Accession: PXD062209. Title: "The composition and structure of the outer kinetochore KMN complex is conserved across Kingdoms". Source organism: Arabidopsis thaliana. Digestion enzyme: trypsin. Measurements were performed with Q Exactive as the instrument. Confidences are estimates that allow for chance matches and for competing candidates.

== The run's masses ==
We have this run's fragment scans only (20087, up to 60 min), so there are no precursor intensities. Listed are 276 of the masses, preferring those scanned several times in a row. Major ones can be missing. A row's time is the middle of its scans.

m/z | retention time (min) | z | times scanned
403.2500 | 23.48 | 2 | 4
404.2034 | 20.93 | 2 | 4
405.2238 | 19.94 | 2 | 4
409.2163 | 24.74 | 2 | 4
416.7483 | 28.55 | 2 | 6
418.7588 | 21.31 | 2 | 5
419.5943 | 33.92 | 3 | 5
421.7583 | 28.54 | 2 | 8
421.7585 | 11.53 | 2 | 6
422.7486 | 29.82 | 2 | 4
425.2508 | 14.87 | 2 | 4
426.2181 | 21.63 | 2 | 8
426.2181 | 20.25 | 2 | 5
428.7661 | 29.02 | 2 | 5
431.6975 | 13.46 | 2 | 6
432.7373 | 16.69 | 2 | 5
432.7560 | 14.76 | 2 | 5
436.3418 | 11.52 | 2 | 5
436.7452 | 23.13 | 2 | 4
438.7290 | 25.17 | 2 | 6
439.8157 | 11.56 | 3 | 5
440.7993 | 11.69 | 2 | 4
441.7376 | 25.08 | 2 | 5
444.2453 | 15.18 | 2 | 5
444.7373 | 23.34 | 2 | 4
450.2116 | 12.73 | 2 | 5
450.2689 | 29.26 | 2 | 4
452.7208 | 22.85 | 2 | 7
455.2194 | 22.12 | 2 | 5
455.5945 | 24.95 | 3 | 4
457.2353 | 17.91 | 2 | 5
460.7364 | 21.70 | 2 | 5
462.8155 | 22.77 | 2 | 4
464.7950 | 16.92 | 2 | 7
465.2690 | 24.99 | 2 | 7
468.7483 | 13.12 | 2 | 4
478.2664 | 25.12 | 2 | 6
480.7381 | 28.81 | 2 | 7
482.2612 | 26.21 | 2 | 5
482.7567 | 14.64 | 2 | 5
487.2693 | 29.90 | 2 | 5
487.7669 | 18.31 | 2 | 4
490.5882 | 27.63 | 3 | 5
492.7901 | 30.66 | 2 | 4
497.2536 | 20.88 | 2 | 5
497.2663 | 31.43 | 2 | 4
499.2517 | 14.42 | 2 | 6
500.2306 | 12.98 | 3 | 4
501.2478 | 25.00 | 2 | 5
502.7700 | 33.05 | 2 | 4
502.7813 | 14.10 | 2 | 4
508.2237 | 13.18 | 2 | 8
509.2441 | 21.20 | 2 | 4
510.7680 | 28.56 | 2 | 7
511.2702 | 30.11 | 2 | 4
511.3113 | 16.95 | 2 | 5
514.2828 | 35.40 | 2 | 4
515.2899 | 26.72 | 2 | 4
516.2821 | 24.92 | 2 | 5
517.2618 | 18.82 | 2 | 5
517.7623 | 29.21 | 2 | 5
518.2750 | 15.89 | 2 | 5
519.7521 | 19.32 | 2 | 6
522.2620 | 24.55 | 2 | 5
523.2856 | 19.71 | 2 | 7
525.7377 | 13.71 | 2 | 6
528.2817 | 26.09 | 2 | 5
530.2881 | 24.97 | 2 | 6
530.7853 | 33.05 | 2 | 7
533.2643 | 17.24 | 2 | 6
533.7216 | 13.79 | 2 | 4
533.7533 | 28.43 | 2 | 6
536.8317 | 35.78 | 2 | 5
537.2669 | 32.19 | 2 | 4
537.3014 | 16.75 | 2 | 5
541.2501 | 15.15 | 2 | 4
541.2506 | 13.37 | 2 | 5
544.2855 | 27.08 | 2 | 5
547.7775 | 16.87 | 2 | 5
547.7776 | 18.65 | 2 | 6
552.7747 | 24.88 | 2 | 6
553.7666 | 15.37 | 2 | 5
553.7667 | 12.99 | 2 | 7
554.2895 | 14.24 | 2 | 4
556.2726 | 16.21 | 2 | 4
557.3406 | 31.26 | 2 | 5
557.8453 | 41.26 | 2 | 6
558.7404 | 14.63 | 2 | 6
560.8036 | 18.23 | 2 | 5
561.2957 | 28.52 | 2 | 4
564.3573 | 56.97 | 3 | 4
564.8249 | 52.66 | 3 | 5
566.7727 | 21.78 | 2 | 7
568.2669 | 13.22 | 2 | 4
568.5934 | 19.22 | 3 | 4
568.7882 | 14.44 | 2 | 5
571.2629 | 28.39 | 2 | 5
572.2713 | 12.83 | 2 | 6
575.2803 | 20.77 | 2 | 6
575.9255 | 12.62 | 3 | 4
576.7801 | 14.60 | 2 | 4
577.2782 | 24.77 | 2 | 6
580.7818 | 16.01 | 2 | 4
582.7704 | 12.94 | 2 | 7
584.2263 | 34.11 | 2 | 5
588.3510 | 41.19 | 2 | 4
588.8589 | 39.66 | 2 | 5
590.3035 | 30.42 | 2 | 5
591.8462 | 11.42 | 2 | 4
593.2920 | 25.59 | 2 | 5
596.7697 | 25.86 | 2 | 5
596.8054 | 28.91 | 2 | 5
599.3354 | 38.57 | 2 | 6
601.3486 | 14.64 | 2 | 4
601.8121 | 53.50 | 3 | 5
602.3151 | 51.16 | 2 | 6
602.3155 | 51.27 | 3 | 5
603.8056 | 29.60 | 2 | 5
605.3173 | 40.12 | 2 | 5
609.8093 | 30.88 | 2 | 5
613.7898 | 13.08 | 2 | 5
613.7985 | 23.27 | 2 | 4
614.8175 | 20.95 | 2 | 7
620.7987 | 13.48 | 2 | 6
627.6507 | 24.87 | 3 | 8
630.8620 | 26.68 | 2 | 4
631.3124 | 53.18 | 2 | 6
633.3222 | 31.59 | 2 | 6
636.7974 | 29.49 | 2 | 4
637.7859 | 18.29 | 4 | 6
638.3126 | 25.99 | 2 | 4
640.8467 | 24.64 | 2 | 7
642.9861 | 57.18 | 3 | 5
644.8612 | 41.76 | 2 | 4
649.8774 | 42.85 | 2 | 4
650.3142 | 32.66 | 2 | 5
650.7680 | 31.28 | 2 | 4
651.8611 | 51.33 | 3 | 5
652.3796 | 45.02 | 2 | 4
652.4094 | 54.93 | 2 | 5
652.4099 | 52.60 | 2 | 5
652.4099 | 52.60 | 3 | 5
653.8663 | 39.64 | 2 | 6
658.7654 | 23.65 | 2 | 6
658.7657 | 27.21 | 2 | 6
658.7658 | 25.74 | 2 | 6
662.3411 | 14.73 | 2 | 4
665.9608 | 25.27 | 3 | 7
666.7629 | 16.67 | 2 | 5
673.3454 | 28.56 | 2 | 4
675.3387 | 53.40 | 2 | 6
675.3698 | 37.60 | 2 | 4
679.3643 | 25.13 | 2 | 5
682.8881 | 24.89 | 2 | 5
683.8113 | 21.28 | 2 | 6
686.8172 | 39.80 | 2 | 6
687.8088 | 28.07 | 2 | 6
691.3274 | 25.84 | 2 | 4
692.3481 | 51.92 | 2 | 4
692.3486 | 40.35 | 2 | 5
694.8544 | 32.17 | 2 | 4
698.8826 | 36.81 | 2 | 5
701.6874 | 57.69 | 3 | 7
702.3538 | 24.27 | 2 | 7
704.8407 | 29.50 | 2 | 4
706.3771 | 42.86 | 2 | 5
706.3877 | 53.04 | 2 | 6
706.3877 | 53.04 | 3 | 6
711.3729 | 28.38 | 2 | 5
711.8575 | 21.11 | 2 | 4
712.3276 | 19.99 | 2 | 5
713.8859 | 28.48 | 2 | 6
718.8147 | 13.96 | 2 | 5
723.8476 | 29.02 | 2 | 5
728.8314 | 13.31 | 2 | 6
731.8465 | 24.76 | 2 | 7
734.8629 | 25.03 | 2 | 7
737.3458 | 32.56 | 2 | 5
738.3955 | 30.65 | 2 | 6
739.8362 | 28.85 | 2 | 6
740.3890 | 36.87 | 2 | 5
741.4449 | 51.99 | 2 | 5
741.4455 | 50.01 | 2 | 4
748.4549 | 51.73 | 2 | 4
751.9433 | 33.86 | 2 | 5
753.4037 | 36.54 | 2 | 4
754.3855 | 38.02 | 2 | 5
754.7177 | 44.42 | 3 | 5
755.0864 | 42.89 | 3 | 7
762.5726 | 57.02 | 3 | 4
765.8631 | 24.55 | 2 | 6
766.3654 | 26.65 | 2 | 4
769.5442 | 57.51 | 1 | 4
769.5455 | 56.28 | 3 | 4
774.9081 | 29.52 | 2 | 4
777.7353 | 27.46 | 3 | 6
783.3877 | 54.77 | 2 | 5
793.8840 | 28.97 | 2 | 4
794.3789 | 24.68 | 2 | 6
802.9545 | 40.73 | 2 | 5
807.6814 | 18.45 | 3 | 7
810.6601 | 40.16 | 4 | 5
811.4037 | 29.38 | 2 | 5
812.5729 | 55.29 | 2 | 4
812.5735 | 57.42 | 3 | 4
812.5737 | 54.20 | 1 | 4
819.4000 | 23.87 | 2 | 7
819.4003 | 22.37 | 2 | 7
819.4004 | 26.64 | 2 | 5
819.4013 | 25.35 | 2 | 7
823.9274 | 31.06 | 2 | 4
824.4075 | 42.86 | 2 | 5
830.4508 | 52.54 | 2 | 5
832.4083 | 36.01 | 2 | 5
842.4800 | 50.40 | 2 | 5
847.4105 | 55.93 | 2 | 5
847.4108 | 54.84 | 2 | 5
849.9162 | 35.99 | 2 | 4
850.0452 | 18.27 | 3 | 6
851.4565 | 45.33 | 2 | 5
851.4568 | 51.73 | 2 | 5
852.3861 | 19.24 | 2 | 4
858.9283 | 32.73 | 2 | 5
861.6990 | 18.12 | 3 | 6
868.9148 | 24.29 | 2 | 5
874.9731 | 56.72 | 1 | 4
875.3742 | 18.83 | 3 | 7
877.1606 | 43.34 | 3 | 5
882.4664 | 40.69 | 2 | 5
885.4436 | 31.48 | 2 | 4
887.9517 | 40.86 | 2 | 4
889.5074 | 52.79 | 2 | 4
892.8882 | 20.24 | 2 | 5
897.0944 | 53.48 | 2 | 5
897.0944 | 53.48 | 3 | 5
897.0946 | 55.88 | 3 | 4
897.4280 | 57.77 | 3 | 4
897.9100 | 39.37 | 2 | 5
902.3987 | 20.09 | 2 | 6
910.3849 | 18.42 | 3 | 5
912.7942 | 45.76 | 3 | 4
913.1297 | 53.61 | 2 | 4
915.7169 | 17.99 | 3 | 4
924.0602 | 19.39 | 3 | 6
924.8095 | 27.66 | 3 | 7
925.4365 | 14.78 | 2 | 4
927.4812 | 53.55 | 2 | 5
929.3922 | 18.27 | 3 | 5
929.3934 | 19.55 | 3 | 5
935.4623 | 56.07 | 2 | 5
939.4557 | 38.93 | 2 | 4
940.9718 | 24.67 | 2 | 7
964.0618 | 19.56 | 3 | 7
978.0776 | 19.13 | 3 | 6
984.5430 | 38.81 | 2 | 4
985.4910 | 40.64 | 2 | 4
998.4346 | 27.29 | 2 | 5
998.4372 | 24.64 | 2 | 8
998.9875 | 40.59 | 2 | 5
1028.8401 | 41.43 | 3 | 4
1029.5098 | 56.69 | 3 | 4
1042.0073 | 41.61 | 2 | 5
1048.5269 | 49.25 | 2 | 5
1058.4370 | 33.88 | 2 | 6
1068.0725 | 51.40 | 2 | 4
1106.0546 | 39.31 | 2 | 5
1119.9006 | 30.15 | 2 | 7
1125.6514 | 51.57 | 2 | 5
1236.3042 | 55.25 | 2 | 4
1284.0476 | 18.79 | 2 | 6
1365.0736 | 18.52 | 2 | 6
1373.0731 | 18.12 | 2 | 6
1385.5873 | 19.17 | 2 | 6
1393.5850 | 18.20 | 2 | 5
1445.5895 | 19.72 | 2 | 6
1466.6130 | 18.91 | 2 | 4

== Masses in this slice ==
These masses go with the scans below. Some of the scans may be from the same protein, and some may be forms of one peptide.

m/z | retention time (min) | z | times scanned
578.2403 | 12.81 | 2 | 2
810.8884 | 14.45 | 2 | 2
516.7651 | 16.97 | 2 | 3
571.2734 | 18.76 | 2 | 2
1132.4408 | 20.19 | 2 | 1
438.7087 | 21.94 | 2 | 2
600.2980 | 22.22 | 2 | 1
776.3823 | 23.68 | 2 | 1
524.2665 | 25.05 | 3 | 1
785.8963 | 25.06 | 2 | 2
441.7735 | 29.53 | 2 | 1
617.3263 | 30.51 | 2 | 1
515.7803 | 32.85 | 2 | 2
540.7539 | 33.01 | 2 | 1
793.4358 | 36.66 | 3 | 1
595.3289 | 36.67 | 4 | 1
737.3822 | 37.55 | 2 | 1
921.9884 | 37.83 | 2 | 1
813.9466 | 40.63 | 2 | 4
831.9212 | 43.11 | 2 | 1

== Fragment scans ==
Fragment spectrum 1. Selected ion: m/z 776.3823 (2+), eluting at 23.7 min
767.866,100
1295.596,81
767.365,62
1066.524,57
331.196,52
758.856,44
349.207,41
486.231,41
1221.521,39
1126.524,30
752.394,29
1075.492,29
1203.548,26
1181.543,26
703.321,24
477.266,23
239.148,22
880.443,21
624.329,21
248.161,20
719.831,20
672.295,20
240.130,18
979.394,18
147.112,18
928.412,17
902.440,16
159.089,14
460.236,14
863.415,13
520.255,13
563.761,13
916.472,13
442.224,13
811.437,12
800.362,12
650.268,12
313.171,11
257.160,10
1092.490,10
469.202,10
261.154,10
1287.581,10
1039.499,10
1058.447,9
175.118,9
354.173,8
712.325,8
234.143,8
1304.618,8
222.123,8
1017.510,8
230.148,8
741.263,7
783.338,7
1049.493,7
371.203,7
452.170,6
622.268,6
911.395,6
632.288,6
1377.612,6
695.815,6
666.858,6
Sequences that fit:
#1 KQNDWQQFQTTK: 99%
Protein: Uncharacterized protein At2g02570 (At2g02570, O64719)
Fragment assignments: 767.866 parent-NH3(2+), 1295.596 y10, 767.365 parent-H2O(2+), 1066.524 y8, 331.196 y3-H2O, 349.207 y3, 486.231 b4, 752.394 y6, 1075.492 b8, 1203.548 b9, 1181.543 y9, 703.321 b11(2+), 477.266 y4, 239.148 b2-H2O, 880.443 y7, 624.329 y5, 248.161 y2, 240.130 b2-NH3, 147.112 y1, 928.412 b7, 159.089 W immonium, 460.236 y4-NH3, 863.415 y7-NH3, 800.362 b6, 257.160 b2, 469.202 b4-NH3, 1287.581 b10-NH3, 354.173 b3-NH3, 712.325 y11(2+), 1304.618 b10, 230.148 y2-H2O, 783.338 b6-NH3, 1049.493 y8-NH3, 371.203 b3, 911.395 b7-NH3

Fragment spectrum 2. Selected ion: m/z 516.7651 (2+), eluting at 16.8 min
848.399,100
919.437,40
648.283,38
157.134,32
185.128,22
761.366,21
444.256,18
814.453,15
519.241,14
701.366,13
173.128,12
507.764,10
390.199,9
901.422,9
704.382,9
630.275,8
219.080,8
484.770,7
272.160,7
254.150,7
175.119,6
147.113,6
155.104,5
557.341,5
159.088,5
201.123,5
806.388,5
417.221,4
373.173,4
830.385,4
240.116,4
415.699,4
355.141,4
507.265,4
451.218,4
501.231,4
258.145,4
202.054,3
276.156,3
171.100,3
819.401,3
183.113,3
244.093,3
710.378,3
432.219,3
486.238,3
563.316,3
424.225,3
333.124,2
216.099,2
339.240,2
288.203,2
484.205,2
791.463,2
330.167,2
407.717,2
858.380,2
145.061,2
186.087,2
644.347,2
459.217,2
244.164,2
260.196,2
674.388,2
Sequences that fit:
#1 LASLEENEK: 99%
Protein: GTPase LSG1-1 (LSG1-1, Q9SHS8)
Fragment assignments: 848.399 y7, 919.437 y8, 648.283 y5, 157.134 a2, 185.128 b2, 761.366 y6, 519.241 y4, 173.128 internal SL-CO, 507.764 parent-H2O(2+), 390.199 y3, 901.422 y8-H2O, 630.275 y5-H2O, 272.160 b3, 254.150 b3-H2O, 147.113 y1, 201.123 internal SL, 373.173 y3-NH3, 830.385 y7-H2O, 415.699 y7-H2O(2+), 451.218 y8-H2O(2+), 501.231 y4-H2O, 258.145 y2-H2O, 276.156 y2, 183.113 internal SL-H2O, 244.093 internal EN, 216.099 internal EN-CO, 330.167 internal SLE, 244.164 a3

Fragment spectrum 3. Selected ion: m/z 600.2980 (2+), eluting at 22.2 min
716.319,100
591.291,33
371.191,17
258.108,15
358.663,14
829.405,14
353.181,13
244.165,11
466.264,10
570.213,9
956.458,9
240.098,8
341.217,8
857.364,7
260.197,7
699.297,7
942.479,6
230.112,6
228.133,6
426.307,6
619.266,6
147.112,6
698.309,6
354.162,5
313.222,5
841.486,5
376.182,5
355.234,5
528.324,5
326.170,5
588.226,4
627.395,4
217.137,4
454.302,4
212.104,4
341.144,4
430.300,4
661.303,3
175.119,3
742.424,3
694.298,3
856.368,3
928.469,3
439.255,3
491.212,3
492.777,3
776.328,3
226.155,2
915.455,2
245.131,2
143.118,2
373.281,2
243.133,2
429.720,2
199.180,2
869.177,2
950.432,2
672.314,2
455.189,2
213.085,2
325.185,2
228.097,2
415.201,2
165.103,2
Sequences that fit:
#1 QEIIPGADNDK: 99%
Protein: hypothetical protein (At5g12120, A0A178U7T2)
Fragment assignments: 716.319 y7, 591.291 parent-H2O(2+), 371.191 b3, 258.108 b2, 358.663 y7(2+), 829.405 y8, 353.181 b3-H2O, 466.264 b4-H2O, 570.213 internal PGADND, 240.098 b2-H2O, 699.297 y7-NH3, 942.479 y9, 230.112 a2, 619.266 y6, 147.112 y1, 698.309 y7-H2O, 354.162 b3-NH3, 376.182 y3, 341.144 internal PGAD, 491.212 y4, 243.133 internal EI, 455.189 internal PGADN, 415.201 y8(2+)

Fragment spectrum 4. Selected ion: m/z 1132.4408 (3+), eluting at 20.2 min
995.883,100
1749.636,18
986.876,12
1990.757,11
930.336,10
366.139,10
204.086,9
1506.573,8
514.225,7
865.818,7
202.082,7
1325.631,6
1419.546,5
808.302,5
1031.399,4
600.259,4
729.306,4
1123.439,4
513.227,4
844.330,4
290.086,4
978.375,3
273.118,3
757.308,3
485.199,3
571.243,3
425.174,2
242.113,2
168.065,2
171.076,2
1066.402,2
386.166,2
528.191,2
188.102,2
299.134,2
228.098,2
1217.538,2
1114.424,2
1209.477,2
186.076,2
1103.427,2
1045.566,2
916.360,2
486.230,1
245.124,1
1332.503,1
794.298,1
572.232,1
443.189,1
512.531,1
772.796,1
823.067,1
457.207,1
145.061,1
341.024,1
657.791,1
Sequences that fit: unknown

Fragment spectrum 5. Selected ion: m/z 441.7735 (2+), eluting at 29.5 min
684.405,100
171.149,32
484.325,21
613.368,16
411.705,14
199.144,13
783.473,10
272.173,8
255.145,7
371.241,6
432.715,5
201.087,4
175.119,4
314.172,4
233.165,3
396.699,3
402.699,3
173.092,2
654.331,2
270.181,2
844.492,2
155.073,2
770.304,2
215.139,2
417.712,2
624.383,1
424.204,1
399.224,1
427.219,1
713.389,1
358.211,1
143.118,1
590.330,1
Sequences that fit:
#1 VVAELVPR: 85%
#2 VVAEIVPR: 10%
Protein: GTPase LSG1-1 (LSG1-1, Q9SHS8)
Fragment assignments for the first candidate: 684.405 y6, 171.149 a2, 484.325 y4, 613.368 y5, 199.144 b2, 783.473 y7, 272.173 y2, 255.145 y2-NH3, 371.241 y3, 201.087 internal AE, 175.119 y1, 314.172 internal AEL, 173.092 internal AE-CO, 270.181 b3, 399.224 b4

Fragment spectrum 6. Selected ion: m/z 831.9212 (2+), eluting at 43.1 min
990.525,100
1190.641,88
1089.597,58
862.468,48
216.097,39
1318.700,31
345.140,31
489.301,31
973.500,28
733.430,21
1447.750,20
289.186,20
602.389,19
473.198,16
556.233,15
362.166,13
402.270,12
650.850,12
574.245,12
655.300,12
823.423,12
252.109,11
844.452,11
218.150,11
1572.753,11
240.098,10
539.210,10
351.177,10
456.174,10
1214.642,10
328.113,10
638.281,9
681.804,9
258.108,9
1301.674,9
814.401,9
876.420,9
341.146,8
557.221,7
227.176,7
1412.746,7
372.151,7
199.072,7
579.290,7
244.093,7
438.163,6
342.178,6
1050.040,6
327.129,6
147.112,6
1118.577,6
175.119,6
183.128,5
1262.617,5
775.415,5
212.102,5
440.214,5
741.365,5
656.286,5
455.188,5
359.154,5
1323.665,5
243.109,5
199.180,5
Sequences that fit:
#1 TNEQTVQEMLSLAAK: 99%
Protein: 26S proteasome non-ATPase regulatory subunit 14 homolog (RPN11, Q9LT08)
Fragment assignments: 990.525 y9, 1190.641 y11, 1089.597 y10, 862.468 y8, 216.097 b2, 1318.700 y12, 345.140 b3, 489.301 y5, 973.500 y9-NH3, 733.430 y7, 1447.750 y13, 289.186 y3, 602.389 y6, 473.198 b4, 556.233 b5-H2O, 402.270 y4, 650.850 y12-H2O(2+), 574.245 b5, 655.300 b6-H2O, 844.452 y8-H2O, 218.150 y2, 240.098 internal EQ-H2O, 456.174 b4-NH3, 328.113 b3-NH3, 258.108 internal EQ, 1301.674 y12-NH3, 341.146 internal EQT-H2O, 557.221 b5-NH3, 372.151 internal NEQ, 199.072 b2-NH3, 244.093 internal NE, 327.129 b3-H2O, 147.112 y1, 656.286 b6-NH3, 455.188 b4-H2O, 359.154 internal EQT

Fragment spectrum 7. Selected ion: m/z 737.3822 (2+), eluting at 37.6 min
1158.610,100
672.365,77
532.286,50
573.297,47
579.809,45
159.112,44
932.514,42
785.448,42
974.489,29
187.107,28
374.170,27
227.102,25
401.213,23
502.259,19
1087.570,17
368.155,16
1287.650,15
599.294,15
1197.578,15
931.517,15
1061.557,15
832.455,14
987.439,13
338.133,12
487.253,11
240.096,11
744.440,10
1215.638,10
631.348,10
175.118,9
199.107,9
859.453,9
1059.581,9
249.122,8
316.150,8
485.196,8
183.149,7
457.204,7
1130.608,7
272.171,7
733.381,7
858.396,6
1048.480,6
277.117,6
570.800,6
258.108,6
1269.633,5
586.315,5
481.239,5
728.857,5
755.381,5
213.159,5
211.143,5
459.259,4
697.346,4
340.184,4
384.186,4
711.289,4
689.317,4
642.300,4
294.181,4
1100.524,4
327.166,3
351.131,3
Sequences that fit:
#1 SVEPEFIVATPER: 99%
Protein: Putative ATP-dependent RNA helicase (At2g28600, Q8RWX0)
Fragment assignments: 1158.610 y10, 672.365 y6, 573.297 y5, 579.809 y10(2+), 159.112 a2, 932.514 y8, 785.448 y7, 187.107 b2, 227.102 internal EP, 401.213 y3, 502.259 y4, 1287.650 y11, 1061.557 y9, 175.118 y1, 199.107 internal TP, 316.150 b3, 570.800 y10-H2O(2+), 1269.633 y11-H2O, 213.159 internal IV, 384.186 y3-NH3, 689.317 b6
Probable co-eluting peptide: FEPLEAGSGYEFK [z=2] - 277.117 b2, 294.181 y2, 374.170 b3, 487.253 b4, 858.396 y8, 987.439 y9, 1100.524 y10, 1197.578 y11

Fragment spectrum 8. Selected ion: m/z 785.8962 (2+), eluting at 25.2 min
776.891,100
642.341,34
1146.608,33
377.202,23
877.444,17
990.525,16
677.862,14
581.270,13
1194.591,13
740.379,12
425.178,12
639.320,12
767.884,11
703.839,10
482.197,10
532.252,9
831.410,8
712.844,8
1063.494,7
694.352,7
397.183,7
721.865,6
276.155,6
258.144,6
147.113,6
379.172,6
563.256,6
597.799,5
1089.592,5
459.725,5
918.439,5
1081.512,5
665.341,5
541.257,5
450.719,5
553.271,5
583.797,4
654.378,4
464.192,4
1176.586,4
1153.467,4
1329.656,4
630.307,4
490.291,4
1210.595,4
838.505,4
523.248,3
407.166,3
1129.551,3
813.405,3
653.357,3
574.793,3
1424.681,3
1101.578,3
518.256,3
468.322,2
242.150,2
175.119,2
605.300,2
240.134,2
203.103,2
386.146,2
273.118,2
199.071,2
Sequences that fit:
#1 ESAHGVLHSYITEK: 99%
Protein: Putative ATP-dependent RNA helicase (At2g28600, Q8RWX0)
Fragment assignments: 776.891 parent-H2O(2+), 642.341 y11(2+), 1146.608 y10, 377.202 y3, 877.444 y7, 990.525 y8, 677.862 y12(2+), 581.270 b6, 1194.591 b11, 740.379 y6, 425.178 b4, 639.320 b12-H2O(2+), 703.839 b13-H2O(2+), 482.197 b5, 532.252 b10-H2O(2+), 831.410 b8, 712.844 b13(2+), 1063.494 b10-H2O, 694.352 b7, 397.183 a4, 276.155 y2, 258.144 y2-H2O, 147.113 y1, 563.256 b6-H2O, 597.799 b11(2+), 1089.592 y9, 459.725 b9(2+), 918.439 b9, 1081.512 b10, 541.257 b10(2+), 450.719 b9-H2O(2+), 553.271 a6, 464.192 b5-H2O, 1176.586 b11-H2O, 490.291 y4, 407.166 b4-H2O, 813.405 b8-H2O, 653.357 y5, 1424.681 b13, 199.071 b2-H2O

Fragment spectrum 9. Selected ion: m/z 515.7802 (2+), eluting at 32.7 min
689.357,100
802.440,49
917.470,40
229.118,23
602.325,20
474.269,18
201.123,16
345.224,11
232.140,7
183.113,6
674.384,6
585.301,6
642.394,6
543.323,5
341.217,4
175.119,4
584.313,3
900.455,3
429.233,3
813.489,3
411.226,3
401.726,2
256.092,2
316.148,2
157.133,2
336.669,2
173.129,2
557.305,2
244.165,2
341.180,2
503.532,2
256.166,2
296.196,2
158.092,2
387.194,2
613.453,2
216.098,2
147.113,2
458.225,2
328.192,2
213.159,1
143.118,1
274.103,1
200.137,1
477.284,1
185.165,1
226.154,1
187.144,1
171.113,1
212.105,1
Sequences that fit:
#1 LDISQELGR: 99%
Protein: hypothetical protein (At5g12120, A0A178U7T2)
Fragment assignments: 689.357 y6, 802.440 y7, 917.470 y8, 229.118 b2, 602.325 y5, 474.269 y4, 201.123 a2, 345.224 y3, 232.140 y2, 585.301 y5-NH3, 175.119 y1, 584.313 y5-H2O, 429.233 b4, 411.226 b4-H2O, 401.726 y7(2+), 316.148 internal DIS, 336.669 y6-NH3(2+), 158.092 y1-NH3, 216.098 internal SQ, 458.225 internal ISQE, 143.118 internal LG-CO, 171.113 internal LG

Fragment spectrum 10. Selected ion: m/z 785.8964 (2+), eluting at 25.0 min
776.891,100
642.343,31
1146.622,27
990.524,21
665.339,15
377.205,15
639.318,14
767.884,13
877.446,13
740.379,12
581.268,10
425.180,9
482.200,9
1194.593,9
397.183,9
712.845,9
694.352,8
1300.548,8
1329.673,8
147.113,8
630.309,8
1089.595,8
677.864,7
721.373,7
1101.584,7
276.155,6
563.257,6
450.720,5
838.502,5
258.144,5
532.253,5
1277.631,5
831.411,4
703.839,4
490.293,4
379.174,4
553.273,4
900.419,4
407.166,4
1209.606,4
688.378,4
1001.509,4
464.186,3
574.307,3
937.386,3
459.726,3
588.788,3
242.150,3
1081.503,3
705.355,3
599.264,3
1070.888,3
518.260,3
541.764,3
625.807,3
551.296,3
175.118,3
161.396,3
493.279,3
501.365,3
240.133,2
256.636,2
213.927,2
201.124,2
Same precursor as scan 8 and at about the same time. Recurring here: scan 8's y4, y6, y7, y8, y9, y10, y11(2+) and y12(2+).
Sequences that fit:
#1 ESAHGVLHSYITEK: 99%
Protein: Putative ATP-dependent RNA helicase (At2g28600, Q8RWX0)
Fragment assignments: 776.891 parent-H2O(2+), 642.343 y11(2+), 1146.622 y10, 990.524 y8, 377.205 y3, 639.318 b12-H2O(2+), 877.446 y7, 740.379 y6, 581.268 b6, 425.180 b4, 482.200 b5, 1194.593 b11, 397.183 a4, 712.845 b13(2+), 694.352 b7, 147.113 y1, 1089.595 y9, 677.864 y12(2+), 721.373 y13(2+), 276.155 y2, 563.257 b6-H2O, 450.720 b9-H2O(2+), 258.144 y2-H2O, 532.253 b10-H2O(2+), 1277.631 b12-H2O, 831.411 b8, 703.839 b13-H2O(2+), 490.293 y4, 553.273 a6, 407.166 b4-H2O, 464.186 b5-H2O, 459.726 b9(2+), 588.788 b11-H2O(2+), 1081.503 b10

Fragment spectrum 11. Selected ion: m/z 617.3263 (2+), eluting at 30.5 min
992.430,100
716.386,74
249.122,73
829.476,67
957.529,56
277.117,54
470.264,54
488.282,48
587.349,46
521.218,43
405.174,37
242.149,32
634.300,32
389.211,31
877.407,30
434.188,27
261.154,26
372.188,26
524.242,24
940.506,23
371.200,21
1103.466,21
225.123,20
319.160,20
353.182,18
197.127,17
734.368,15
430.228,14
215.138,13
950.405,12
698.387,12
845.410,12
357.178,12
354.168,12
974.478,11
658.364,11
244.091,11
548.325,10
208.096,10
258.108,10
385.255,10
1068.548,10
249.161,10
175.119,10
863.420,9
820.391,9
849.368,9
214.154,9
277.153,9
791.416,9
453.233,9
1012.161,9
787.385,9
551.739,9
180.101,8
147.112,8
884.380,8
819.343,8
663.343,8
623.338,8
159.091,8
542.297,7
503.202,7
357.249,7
Sequences that fit:
#1 FEQLEVVQNK: 99%
Protein: Uncharacterized protein At2g02570 (At2g02570, O64719)
Fragment assignments: 716.386 y6, 249.122 a2, 829.476 y7, 957.529 y8, 277.117 b2, 470.264 y8-H2O(2+), 488.282 y4, 587.349 y5, 405.174 b3, 242.149 internal QL, 389.211 y3, 261.154 y2, 372.188 y3-NH3, 940.506 y8-NH3, 371.200 y3-H2O, 698.387 y6-H2O, 258.108 internal EQ, 1068.548 y9-H2O, 214.154 internal QL-CO, 147.112 y1

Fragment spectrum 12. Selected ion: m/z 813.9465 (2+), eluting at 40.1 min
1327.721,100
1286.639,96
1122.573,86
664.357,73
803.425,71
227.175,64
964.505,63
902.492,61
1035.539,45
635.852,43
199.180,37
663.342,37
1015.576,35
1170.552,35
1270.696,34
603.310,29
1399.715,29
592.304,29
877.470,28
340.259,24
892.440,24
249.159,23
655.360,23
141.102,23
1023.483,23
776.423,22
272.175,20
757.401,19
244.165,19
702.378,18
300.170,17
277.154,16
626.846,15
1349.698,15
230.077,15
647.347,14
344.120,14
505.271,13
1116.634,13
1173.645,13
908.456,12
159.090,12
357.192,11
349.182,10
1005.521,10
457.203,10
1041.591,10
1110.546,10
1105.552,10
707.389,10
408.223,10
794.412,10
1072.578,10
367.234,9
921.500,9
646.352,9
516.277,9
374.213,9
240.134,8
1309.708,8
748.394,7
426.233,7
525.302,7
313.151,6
Sequences that fit: no peptide assigned

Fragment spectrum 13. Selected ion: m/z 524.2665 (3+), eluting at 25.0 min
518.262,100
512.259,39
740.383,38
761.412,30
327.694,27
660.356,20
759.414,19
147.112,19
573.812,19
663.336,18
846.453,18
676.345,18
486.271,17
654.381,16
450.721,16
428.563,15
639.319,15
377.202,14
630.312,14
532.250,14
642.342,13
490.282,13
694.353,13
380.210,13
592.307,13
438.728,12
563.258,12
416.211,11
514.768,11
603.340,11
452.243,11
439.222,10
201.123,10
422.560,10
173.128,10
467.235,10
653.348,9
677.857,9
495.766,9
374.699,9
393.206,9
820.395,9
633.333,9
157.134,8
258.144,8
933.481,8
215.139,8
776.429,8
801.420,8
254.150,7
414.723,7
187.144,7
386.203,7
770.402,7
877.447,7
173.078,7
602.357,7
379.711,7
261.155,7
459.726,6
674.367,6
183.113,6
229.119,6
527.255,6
Same neutral mass as scan 8, at another charge and at about the same time. Shared peaks include scan 8's y1, y3, y4, y5, y6, y7, y11(2+) and y12(2+).
Sequences that fit:
#1 ESAHGVLHSYITEK: 99%
Protein: Putative ATP-dependent RNA helicase (At2g28600, Q8RWX0)
Fragment assignments: 518.262 parent-H2O(3+), 740.383 y6, 147.112 y1, 573.812 y10(2+), 676.345 b7-H2O, 450.721 b9-H2O(2+), 428.563 y11(3+), 639.319 b12-H2O(2+), 377.202 y3, 532.250 b10-H2O(2+), 642.342 y11(2+), 490.282 y4, 694.353 b7, 563.258 b6-H2O, 416.211 b8(2+), 452.243 y12(3+), 439.222 y7(2+), 653.348 y5, 677.857 y12(2+), 495.766 y8(2+), 633.333 y11-H2O(2+), 258.144 y2-H2O, 215.139 internal IT, 187.144 internal IT-CO, 877.447 y7, 459.726 b9(2+)

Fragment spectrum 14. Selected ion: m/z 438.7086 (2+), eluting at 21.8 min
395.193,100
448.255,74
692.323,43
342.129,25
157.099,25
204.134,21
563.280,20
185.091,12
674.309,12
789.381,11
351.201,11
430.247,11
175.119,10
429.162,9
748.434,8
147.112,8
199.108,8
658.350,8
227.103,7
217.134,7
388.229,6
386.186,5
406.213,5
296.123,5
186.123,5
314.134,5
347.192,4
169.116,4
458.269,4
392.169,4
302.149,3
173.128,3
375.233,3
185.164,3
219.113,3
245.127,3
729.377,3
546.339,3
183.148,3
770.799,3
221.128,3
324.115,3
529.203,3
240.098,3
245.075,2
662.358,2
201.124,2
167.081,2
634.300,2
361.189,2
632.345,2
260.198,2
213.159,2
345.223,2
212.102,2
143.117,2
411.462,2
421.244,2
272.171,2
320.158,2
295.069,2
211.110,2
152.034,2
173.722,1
Sequences that fit:
#1 SPEDPFGK: 99%
Protein: Uncharacterized protein At2g02570 (At2g02570, O64719)
Fragment assignments: 395.193 y7(2+), 448.255 y4, 692.323 y6, 342.129 internal PED, 157.099 a2, 204.134 y2, 563.280 y5, 185.091 b2, 674.309 y6-H2O, 789.381 y7, 351.201 y3, 430.247 y4-H2O, 429.162 b4, 147.112 y1, 199.108 internal PE-CO, 227.103 internal PE, 217.134 internal PF-CO, 386.186 y7-H2O(2+), 296.123 b3-H2O, 186.123 y2-H2O, 314.134 b3, 302.149 internal PFG, 245.127 internal PF, 245.075 internal ED, 167.081 b2-H2O

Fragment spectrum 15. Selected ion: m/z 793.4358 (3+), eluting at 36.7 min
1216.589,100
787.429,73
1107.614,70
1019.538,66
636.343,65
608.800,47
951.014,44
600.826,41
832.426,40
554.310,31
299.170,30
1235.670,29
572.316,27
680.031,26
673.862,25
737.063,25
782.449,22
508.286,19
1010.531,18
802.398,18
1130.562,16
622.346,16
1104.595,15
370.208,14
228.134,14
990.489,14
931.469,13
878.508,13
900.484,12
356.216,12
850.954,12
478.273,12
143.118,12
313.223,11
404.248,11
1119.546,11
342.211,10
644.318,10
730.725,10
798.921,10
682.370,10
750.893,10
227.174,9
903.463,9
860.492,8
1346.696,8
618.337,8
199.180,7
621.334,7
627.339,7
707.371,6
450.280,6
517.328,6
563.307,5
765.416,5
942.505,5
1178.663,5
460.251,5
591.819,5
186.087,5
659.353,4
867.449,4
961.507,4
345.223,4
Sequences that fit:
#1 GIGIHTVSLHQGAPLDHQISGLK: 99%
Protein: Putative ATP-dependent RNA helicase (At2g28600, Q8RWX0)
Fragment assignments: 787.429 parent-H2O(3+), 1107.614 y10, 1019.538 y19(2+), 636.343 b13(2+), 951.014 y18(2+), 600.826 b12(2+), 554.310 y10(2+), 1235.670 y12, 572.316 b11(2+), 673.862 y13-NH3(2+), 782.449 y7, 508.286 b10(2+), 1010.531 y19-H2O(2+), 1104.595 y21(2+), 228.134 b3, 931.469 b18(2+), 878.508 b9, 900.484 y17(2+), 850.954 y16(2+), 478.273 b5, 143.118 a2, 404.248 y4, 798.921 b16(2+), 682.370 y13(2+), 750.893 y14(2+), 860.492 b9-H2O, 1346.696 y13-NH3, 618.337 y12(2+), 627.339 b13-H2O(2+), 450.280 a5, 517.328 y5, 563.307 b11-H2O(2+), 765.416 b8, 942.505 y18-NH3(2+), 1178.663 y11, 591.819 b12-H2O(2+), 186.087 internal QG, 867.449 b17(2+)
Probable co-eluting peptide: LANAPEGTPFQDLGR [z=2] - 299.170 b3, 345.223 y3, 370.208 b4, 460.251 y4, 832.426 y7, 1216.589 y11

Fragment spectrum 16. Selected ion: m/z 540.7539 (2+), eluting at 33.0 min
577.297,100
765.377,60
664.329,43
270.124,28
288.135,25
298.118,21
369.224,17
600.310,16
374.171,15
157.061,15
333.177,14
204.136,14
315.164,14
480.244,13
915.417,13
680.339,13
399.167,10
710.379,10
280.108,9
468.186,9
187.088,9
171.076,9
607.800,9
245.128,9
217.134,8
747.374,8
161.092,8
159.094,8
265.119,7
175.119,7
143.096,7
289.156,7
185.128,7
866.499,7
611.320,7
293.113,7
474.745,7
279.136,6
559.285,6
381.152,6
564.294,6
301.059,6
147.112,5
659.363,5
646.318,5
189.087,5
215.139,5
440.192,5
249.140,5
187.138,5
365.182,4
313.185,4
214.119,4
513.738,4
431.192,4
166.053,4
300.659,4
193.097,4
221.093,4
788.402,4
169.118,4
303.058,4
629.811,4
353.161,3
Sequences that fit:
#1 EWTSPFEGK: 99%
Protein: hypothetical protein (At5g12120, A0A178U7T2)
Fragment assignments: 577.297 y5, 765.377 y7, 664.329 y6, 288.135 a2, 298.118 b2-H2O, 374.171 internal PFE, 333.177 y3, 204.136 y2, 315.164 y3-H2O, 480.244 y4, 399.167 b3-H2O, 171.076 internal TS-H2O, 245.128 internal PF, 217.134 internal PF-CO, 747.374 y7-H2O, 161.092 internal TS-CO, 159.094 W immonium, 289.156 y5(2+), 559.285 y5-H2O, 147.112 y1, 646.318 y6-H2O, 189.087 internal TS, 431.192 internal PFEG

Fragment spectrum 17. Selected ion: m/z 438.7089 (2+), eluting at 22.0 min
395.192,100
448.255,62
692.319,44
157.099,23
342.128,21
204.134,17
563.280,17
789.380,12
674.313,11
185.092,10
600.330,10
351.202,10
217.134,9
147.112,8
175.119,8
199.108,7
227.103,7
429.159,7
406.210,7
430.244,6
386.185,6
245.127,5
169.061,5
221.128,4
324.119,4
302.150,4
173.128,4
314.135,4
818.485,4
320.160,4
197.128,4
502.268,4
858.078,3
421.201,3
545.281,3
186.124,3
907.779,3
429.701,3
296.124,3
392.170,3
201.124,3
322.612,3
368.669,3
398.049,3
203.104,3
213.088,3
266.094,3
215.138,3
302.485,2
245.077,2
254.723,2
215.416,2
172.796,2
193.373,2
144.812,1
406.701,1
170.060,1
The same precursor as scan 14 and at about the same time. Shared peaks include scan 14's y1, y2, y3, y4, y5, y6, y7 and y7(2+).
Sequences that fit:
#1 SPEDPFGK: 99%
Protein: Uncharacterized protein At2g02570 (At2g02570, O64719)
Fragment assignments: 395.192 y7(2+), 448.255 y4, 692.319 y6, 157.099 a2, 342.128 internal PED, 204.134 y2, 563.280 y5, 789.380 y7, 674.313 y6-H2O, 185.092 b2, 351.202 y3, 217.134 internal PF-CO, 147.112 y1, 199.108 internal PE-CO, 227.103 internal PE, 429.159 b4, 430.244 y4-H2O, 386.185 y7-H2O(2+), 245.127 internal PF, 324.119 internal PED-H2O, 302.150 internal PFG, 314.135 b3, 186.124 y2-H2O, 429.701 parent-H2O(2+), 296.124 b3-H2O, 213.088 internal DP, 245.077 internal ED

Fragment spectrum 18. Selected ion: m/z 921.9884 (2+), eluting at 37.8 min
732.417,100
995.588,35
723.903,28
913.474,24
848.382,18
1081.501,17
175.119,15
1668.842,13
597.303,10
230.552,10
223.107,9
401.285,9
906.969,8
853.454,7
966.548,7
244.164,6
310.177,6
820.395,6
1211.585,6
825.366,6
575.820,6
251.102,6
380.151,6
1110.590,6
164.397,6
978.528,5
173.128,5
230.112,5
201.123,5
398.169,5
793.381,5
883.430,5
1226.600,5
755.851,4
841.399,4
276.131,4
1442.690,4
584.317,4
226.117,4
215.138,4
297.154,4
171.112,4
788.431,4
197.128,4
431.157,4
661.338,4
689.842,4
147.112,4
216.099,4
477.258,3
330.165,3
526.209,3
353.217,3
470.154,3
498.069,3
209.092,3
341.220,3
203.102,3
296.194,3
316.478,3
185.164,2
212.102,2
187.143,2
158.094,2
Sequences that fit:
#1 SYEPQSRPPLASELLR: 90%
Protein: GTPase LSG1-1 (LSG1-1, Q9SHS8)
Fragment assignments: 732.417 y13(2+), 995.588 y9, 723.903 y13-NH3(2+), 913.474 parent-NH3(2+), 848.382 b7, 175.119 y1, 1668.842 b15, 223.107 a2, 401.285 y3, 820.395 a7, 251.102 b2, 380.151 b3, 1226.600 b11, 1442.690 b13, 226.117 internal PQ, 788.431 y14-NH3(2+), 216.099 internal QS, 330.165 internal SEL, 158.094 y1-NH3

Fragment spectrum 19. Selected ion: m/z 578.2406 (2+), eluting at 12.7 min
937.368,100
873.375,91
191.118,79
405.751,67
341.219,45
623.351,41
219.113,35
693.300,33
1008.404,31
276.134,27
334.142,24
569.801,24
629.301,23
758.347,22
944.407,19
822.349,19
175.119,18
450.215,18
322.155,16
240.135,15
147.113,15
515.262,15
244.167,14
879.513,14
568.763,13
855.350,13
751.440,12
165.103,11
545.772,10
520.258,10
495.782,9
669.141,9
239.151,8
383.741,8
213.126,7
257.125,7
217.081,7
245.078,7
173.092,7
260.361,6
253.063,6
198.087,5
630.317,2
Sequences that fit:
#1 FADENEQM[Oxidation]R: 99%
Protein: Polyadenylate-binding protein RBP45A (RBP45A, Q9FPJ8)
Fragment assignments: 937.368 y7, 873.375 y7-CH4SO, 191.118 a2, 219.113 b2, 693.300 y5, 1008.404 y8, 334.142 b3, 629.301 y5-CH4SO, 758.347 y6-CH4SO, 944.407 y8-CH4SO, 822.349 y6, 175.119 y1, 450.215 y3, 322.155 y2, 515.262 y4-CH4SO

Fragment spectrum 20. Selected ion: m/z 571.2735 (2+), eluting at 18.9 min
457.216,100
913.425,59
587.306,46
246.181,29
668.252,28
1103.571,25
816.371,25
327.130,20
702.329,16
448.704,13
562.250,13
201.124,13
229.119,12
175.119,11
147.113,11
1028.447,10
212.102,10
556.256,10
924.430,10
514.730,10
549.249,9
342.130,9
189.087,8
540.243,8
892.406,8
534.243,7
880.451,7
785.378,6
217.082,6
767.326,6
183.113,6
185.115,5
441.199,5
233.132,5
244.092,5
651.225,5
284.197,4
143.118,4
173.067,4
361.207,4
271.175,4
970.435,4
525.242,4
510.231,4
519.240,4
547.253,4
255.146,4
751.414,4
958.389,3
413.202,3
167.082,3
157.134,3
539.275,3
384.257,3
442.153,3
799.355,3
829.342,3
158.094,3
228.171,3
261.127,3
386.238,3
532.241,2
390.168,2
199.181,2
Sequences that fit:
#1 IDPNDPEDVK: 99%
Protein: Uncharacterized protein At2g02570 (At2g02570, O64719)
Fragment assignments: 457.216 y8(2+), 913.425 y8, 587.306 y5, 246.181 y2, 668.252 internal PNDPED, 816.371 y7, 327.130 internal DPN, 702.329 y6, 448.704 y8-NH3(2+), 201.124 a2, 229.119 b2, 147.113 y1, 1028.447 y9, 212.102 internal PN, 514.730 y9(2+), 342.130 internal DPE, 441.199 internal PEDV, 361.207 y3, 442.153 internal DPND, 228.171 y2-H2O

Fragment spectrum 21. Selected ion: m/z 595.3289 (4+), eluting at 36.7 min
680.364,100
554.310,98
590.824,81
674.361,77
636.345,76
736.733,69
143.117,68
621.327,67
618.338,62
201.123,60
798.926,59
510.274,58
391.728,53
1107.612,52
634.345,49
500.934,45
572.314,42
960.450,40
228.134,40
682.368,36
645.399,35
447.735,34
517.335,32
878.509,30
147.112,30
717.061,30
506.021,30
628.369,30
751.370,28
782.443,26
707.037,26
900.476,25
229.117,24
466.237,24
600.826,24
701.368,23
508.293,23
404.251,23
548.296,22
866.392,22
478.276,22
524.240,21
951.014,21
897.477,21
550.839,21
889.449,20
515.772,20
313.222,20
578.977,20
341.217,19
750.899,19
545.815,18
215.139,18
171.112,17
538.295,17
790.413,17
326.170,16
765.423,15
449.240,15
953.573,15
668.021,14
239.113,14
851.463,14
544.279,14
Same neutral mass as scan 15, at another charge and at about the same time. Shared peaks include that scan's y5, y7, y10, y10(2+), y12(2+), y13(2+), y14(2+) and y18(2+).
Sequences that fit:
#1 GIGIHTVSLHQGAPLDHQISGLK: 99%
Protein: Putative ATP-dependent RNA helicase (At2g28600, Q8RWX0)
Fragment assignments: 554.310 y10(2+), 590.824 parent-H2O(4+), 636.345 b13(2+), 736.733 y21(3+), 143.117 a2, 621.327 b18(3+), 618.338 y12(2+), 201.123 internal TV, 798.926 b16(2+), 391.728 y7(2+), 1107.612 y10, 634.345 y18(3+), 500.934 y14(3+), 572.314 b11(2+), 228.134 b3, 682.368 y13(2+), 517.335 y5, 878.509 b9, 147.112 y1, 628.369 y6-NH3, 782.443 y7, 707.037 b21(3+), 229.117 internal LD, 466.237 internal SLHQ, 600.826 b12(2+), 404.251 y4, 478.276 b5, 951.014 y18(2+), 897.477 y8, 313.222 a4, 341.217 b4, 750.899 y14(2+), 171.112 b2, 790.413 b16-NH3(2+), 326.170 internal PLD, 765.423 b8, 449.240 y8(2+), 239.113 internal HT

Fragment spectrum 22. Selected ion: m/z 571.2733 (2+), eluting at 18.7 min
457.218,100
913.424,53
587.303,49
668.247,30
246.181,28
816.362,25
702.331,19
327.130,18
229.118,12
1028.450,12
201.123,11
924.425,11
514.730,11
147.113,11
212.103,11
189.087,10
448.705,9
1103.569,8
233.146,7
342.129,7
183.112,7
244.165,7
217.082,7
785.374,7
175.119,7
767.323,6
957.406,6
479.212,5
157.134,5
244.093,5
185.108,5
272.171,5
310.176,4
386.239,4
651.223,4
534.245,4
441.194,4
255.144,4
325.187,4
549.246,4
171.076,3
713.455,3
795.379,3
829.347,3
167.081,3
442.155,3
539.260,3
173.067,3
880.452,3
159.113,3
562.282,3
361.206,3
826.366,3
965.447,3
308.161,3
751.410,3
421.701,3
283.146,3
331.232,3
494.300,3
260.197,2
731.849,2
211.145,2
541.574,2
Same precursor as scan 20 and at about the same time. Shared peaks include that scan's y2, y3, y5, y6, y8, y8(2+), y9 and y9(2+).
Sequences that fit:
#1 IDPNDPEDVK: 99%
Protein: Uncharacterized protein At2g02570 (At2g02570, O64719)
Fragment assignments: 457.218 y8(2+), 913.424 y8, 587.303 y5, 668.247 internal PNDPED, 246.181 y2, 702.331 y6, 327.130 internal DPN, 229.118 b2, 1028.450 y9, 201.123 a2, 514.730 y9(2+), 147.113 y1, 212.103 internal PN, 448.705 y8-NH3(2+), 342.129 internal DPE, 441.194 internal PEDV, 442.155 internal DPND, 361.206 y3, 308.161 b3-H2O

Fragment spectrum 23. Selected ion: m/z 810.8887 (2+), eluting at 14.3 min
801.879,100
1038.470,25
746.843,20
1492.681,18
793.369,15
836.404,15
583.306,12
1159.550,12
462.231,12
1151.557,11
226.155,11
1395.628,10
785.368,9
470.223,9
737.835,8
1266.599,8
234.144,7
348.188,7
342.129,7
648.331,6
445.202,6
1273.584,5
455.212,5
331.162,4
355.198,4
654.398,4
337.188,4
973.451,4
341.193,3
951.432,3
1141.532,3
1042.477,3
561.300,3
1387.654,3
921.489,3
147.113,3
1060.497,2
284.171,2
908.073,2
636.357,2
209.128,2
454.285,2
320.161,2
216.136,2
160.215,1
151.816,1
Sequences that fit:
#1 KPEDISDSTSVNNSK: 99%
Protein: hypothetical protein (At5g12120, A0A178U7T2)
Fragment assignments: 801.879 parent-H2O(2+), 1038.470 y10, 746.843 y14(2+), 1492.681 y14, 836.404 y8, 583.306 b5, 1159.550 b11, 462.231 y4, 1151.557 y11, 226.155 b2, 1395.628 y13, 785.368 b7, 470.223 b4, 737.835 b14(2+), 1266.599 y12, 234.144 y2, 348.188 y3, 342.129 internal PED, 648.331 y6, 445.202 y4-NH3, 1273.584 b12, 455.212 internal PEDI, 331.162 y3-NH3, 355.198 b3, 337.188 b3-H2O, 973.451 b9, 951.432 y9, 1141.532 b11-H2O, 1042.477 b10-H2O, 561.300 y5, 1387.654 b13, 147.113 y1, 1060.497 b10, 209.128 b2-NH3, 216.136 y2-H2O

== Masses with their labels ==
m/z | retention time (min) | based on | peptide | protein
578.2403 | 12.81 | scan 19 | FADENEQM[Oxidation]R | RBP45A
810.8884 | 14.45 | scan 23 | KPEDISDSTSVNNSK | hypothetical protein (A0A178U7T2)
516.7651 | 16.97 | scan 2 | LASLEENEK | LSG1-1
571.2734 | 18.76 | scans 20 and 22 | IDPNDPEDVK | Uncharacterized protein At2g02570 (O64719)
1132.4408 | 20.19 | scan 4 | unlabelled | -
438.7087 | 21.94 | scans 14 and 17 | SPEDPFGK | Uncharacterized protein At2g02570 (O64719)
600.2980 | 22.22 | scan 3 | QEIIPGADNDK | hypothetical protein (A0A178U7T2)
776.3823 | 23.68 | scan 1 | KQNDWQQFQTTK | Uncharacterized protein At2g02570 (O64719)
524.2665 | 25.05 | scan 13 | ESAHGVLHSYITEK | Putative ATP-dependent RNA helicase (Q8RWX0)
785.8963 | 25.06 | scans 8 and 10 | ESAHGVLHSYITEK | Putative ATP-dependent RNA helicase (Q8RWX0)
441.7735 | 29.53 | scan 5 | VVAELVPR | LSG1-1
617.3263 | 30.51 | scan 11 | FEQLEVVQNK | Uncharacterized protein At2g02570 (O64719)
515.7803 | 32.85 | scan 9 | LDISQELGR | hypothetical protein (A0A178U7T2)
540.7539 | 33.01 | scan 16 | EWTSPFEGK | hypothetical protein (A0A178U7T2)
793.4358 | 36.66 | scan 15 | GIGIHTVSLHQGAPLDHQISGLK | Putative ATP-dependent RNA helicase (Q8RWX0)
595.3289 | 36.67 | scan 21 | GIGIHTVSLHQGAPLDHQISGLK | Putative ATP-dependent RNA helicase (Q8RWX0)
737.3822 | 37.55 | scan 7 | SVEPEFIVATPER | Putative ATP-dependent RNA helicase (Q8RWX0)
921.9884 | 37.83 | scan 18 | SYEPQSRPPLASELLR | LSG1-1
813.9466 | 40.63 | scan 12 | unlabelled | -
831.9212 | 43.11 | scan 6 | TNEQTVQEMLSLAAK | RPN11

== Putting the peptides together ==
- Scans 1, 11, 14, 17, 20 and 22: 4 peptides of Uncharacterized protein At2g02570 (At2g02570, O64719). These scans cover residues 211-220, 236-257 and 277-284 of its 316 residues.
- Scans 2, 5 and 18: 3 peptides of GTPase LSG1-1 (LSG1-1, Q9SHS8). These scans cover residues 137-145, 391-398 and 414-429 of its 537 residues.
- Scans 3, 9, 16 and 23: 4 peptides of hypothetical protein (At5g12120, A0A178U7T2). These scans cover residues 108-118, 211-219, 265-279 and 597-605 of its 619 residues.
- Scans 7, 8, 10, 13, 15 and 21: 3 peptides of Putative ATP-dependent RNA helicase (At2g28600, Q8RWX0). These scans cover residues 241-276 and 475-488 of its 522 residues.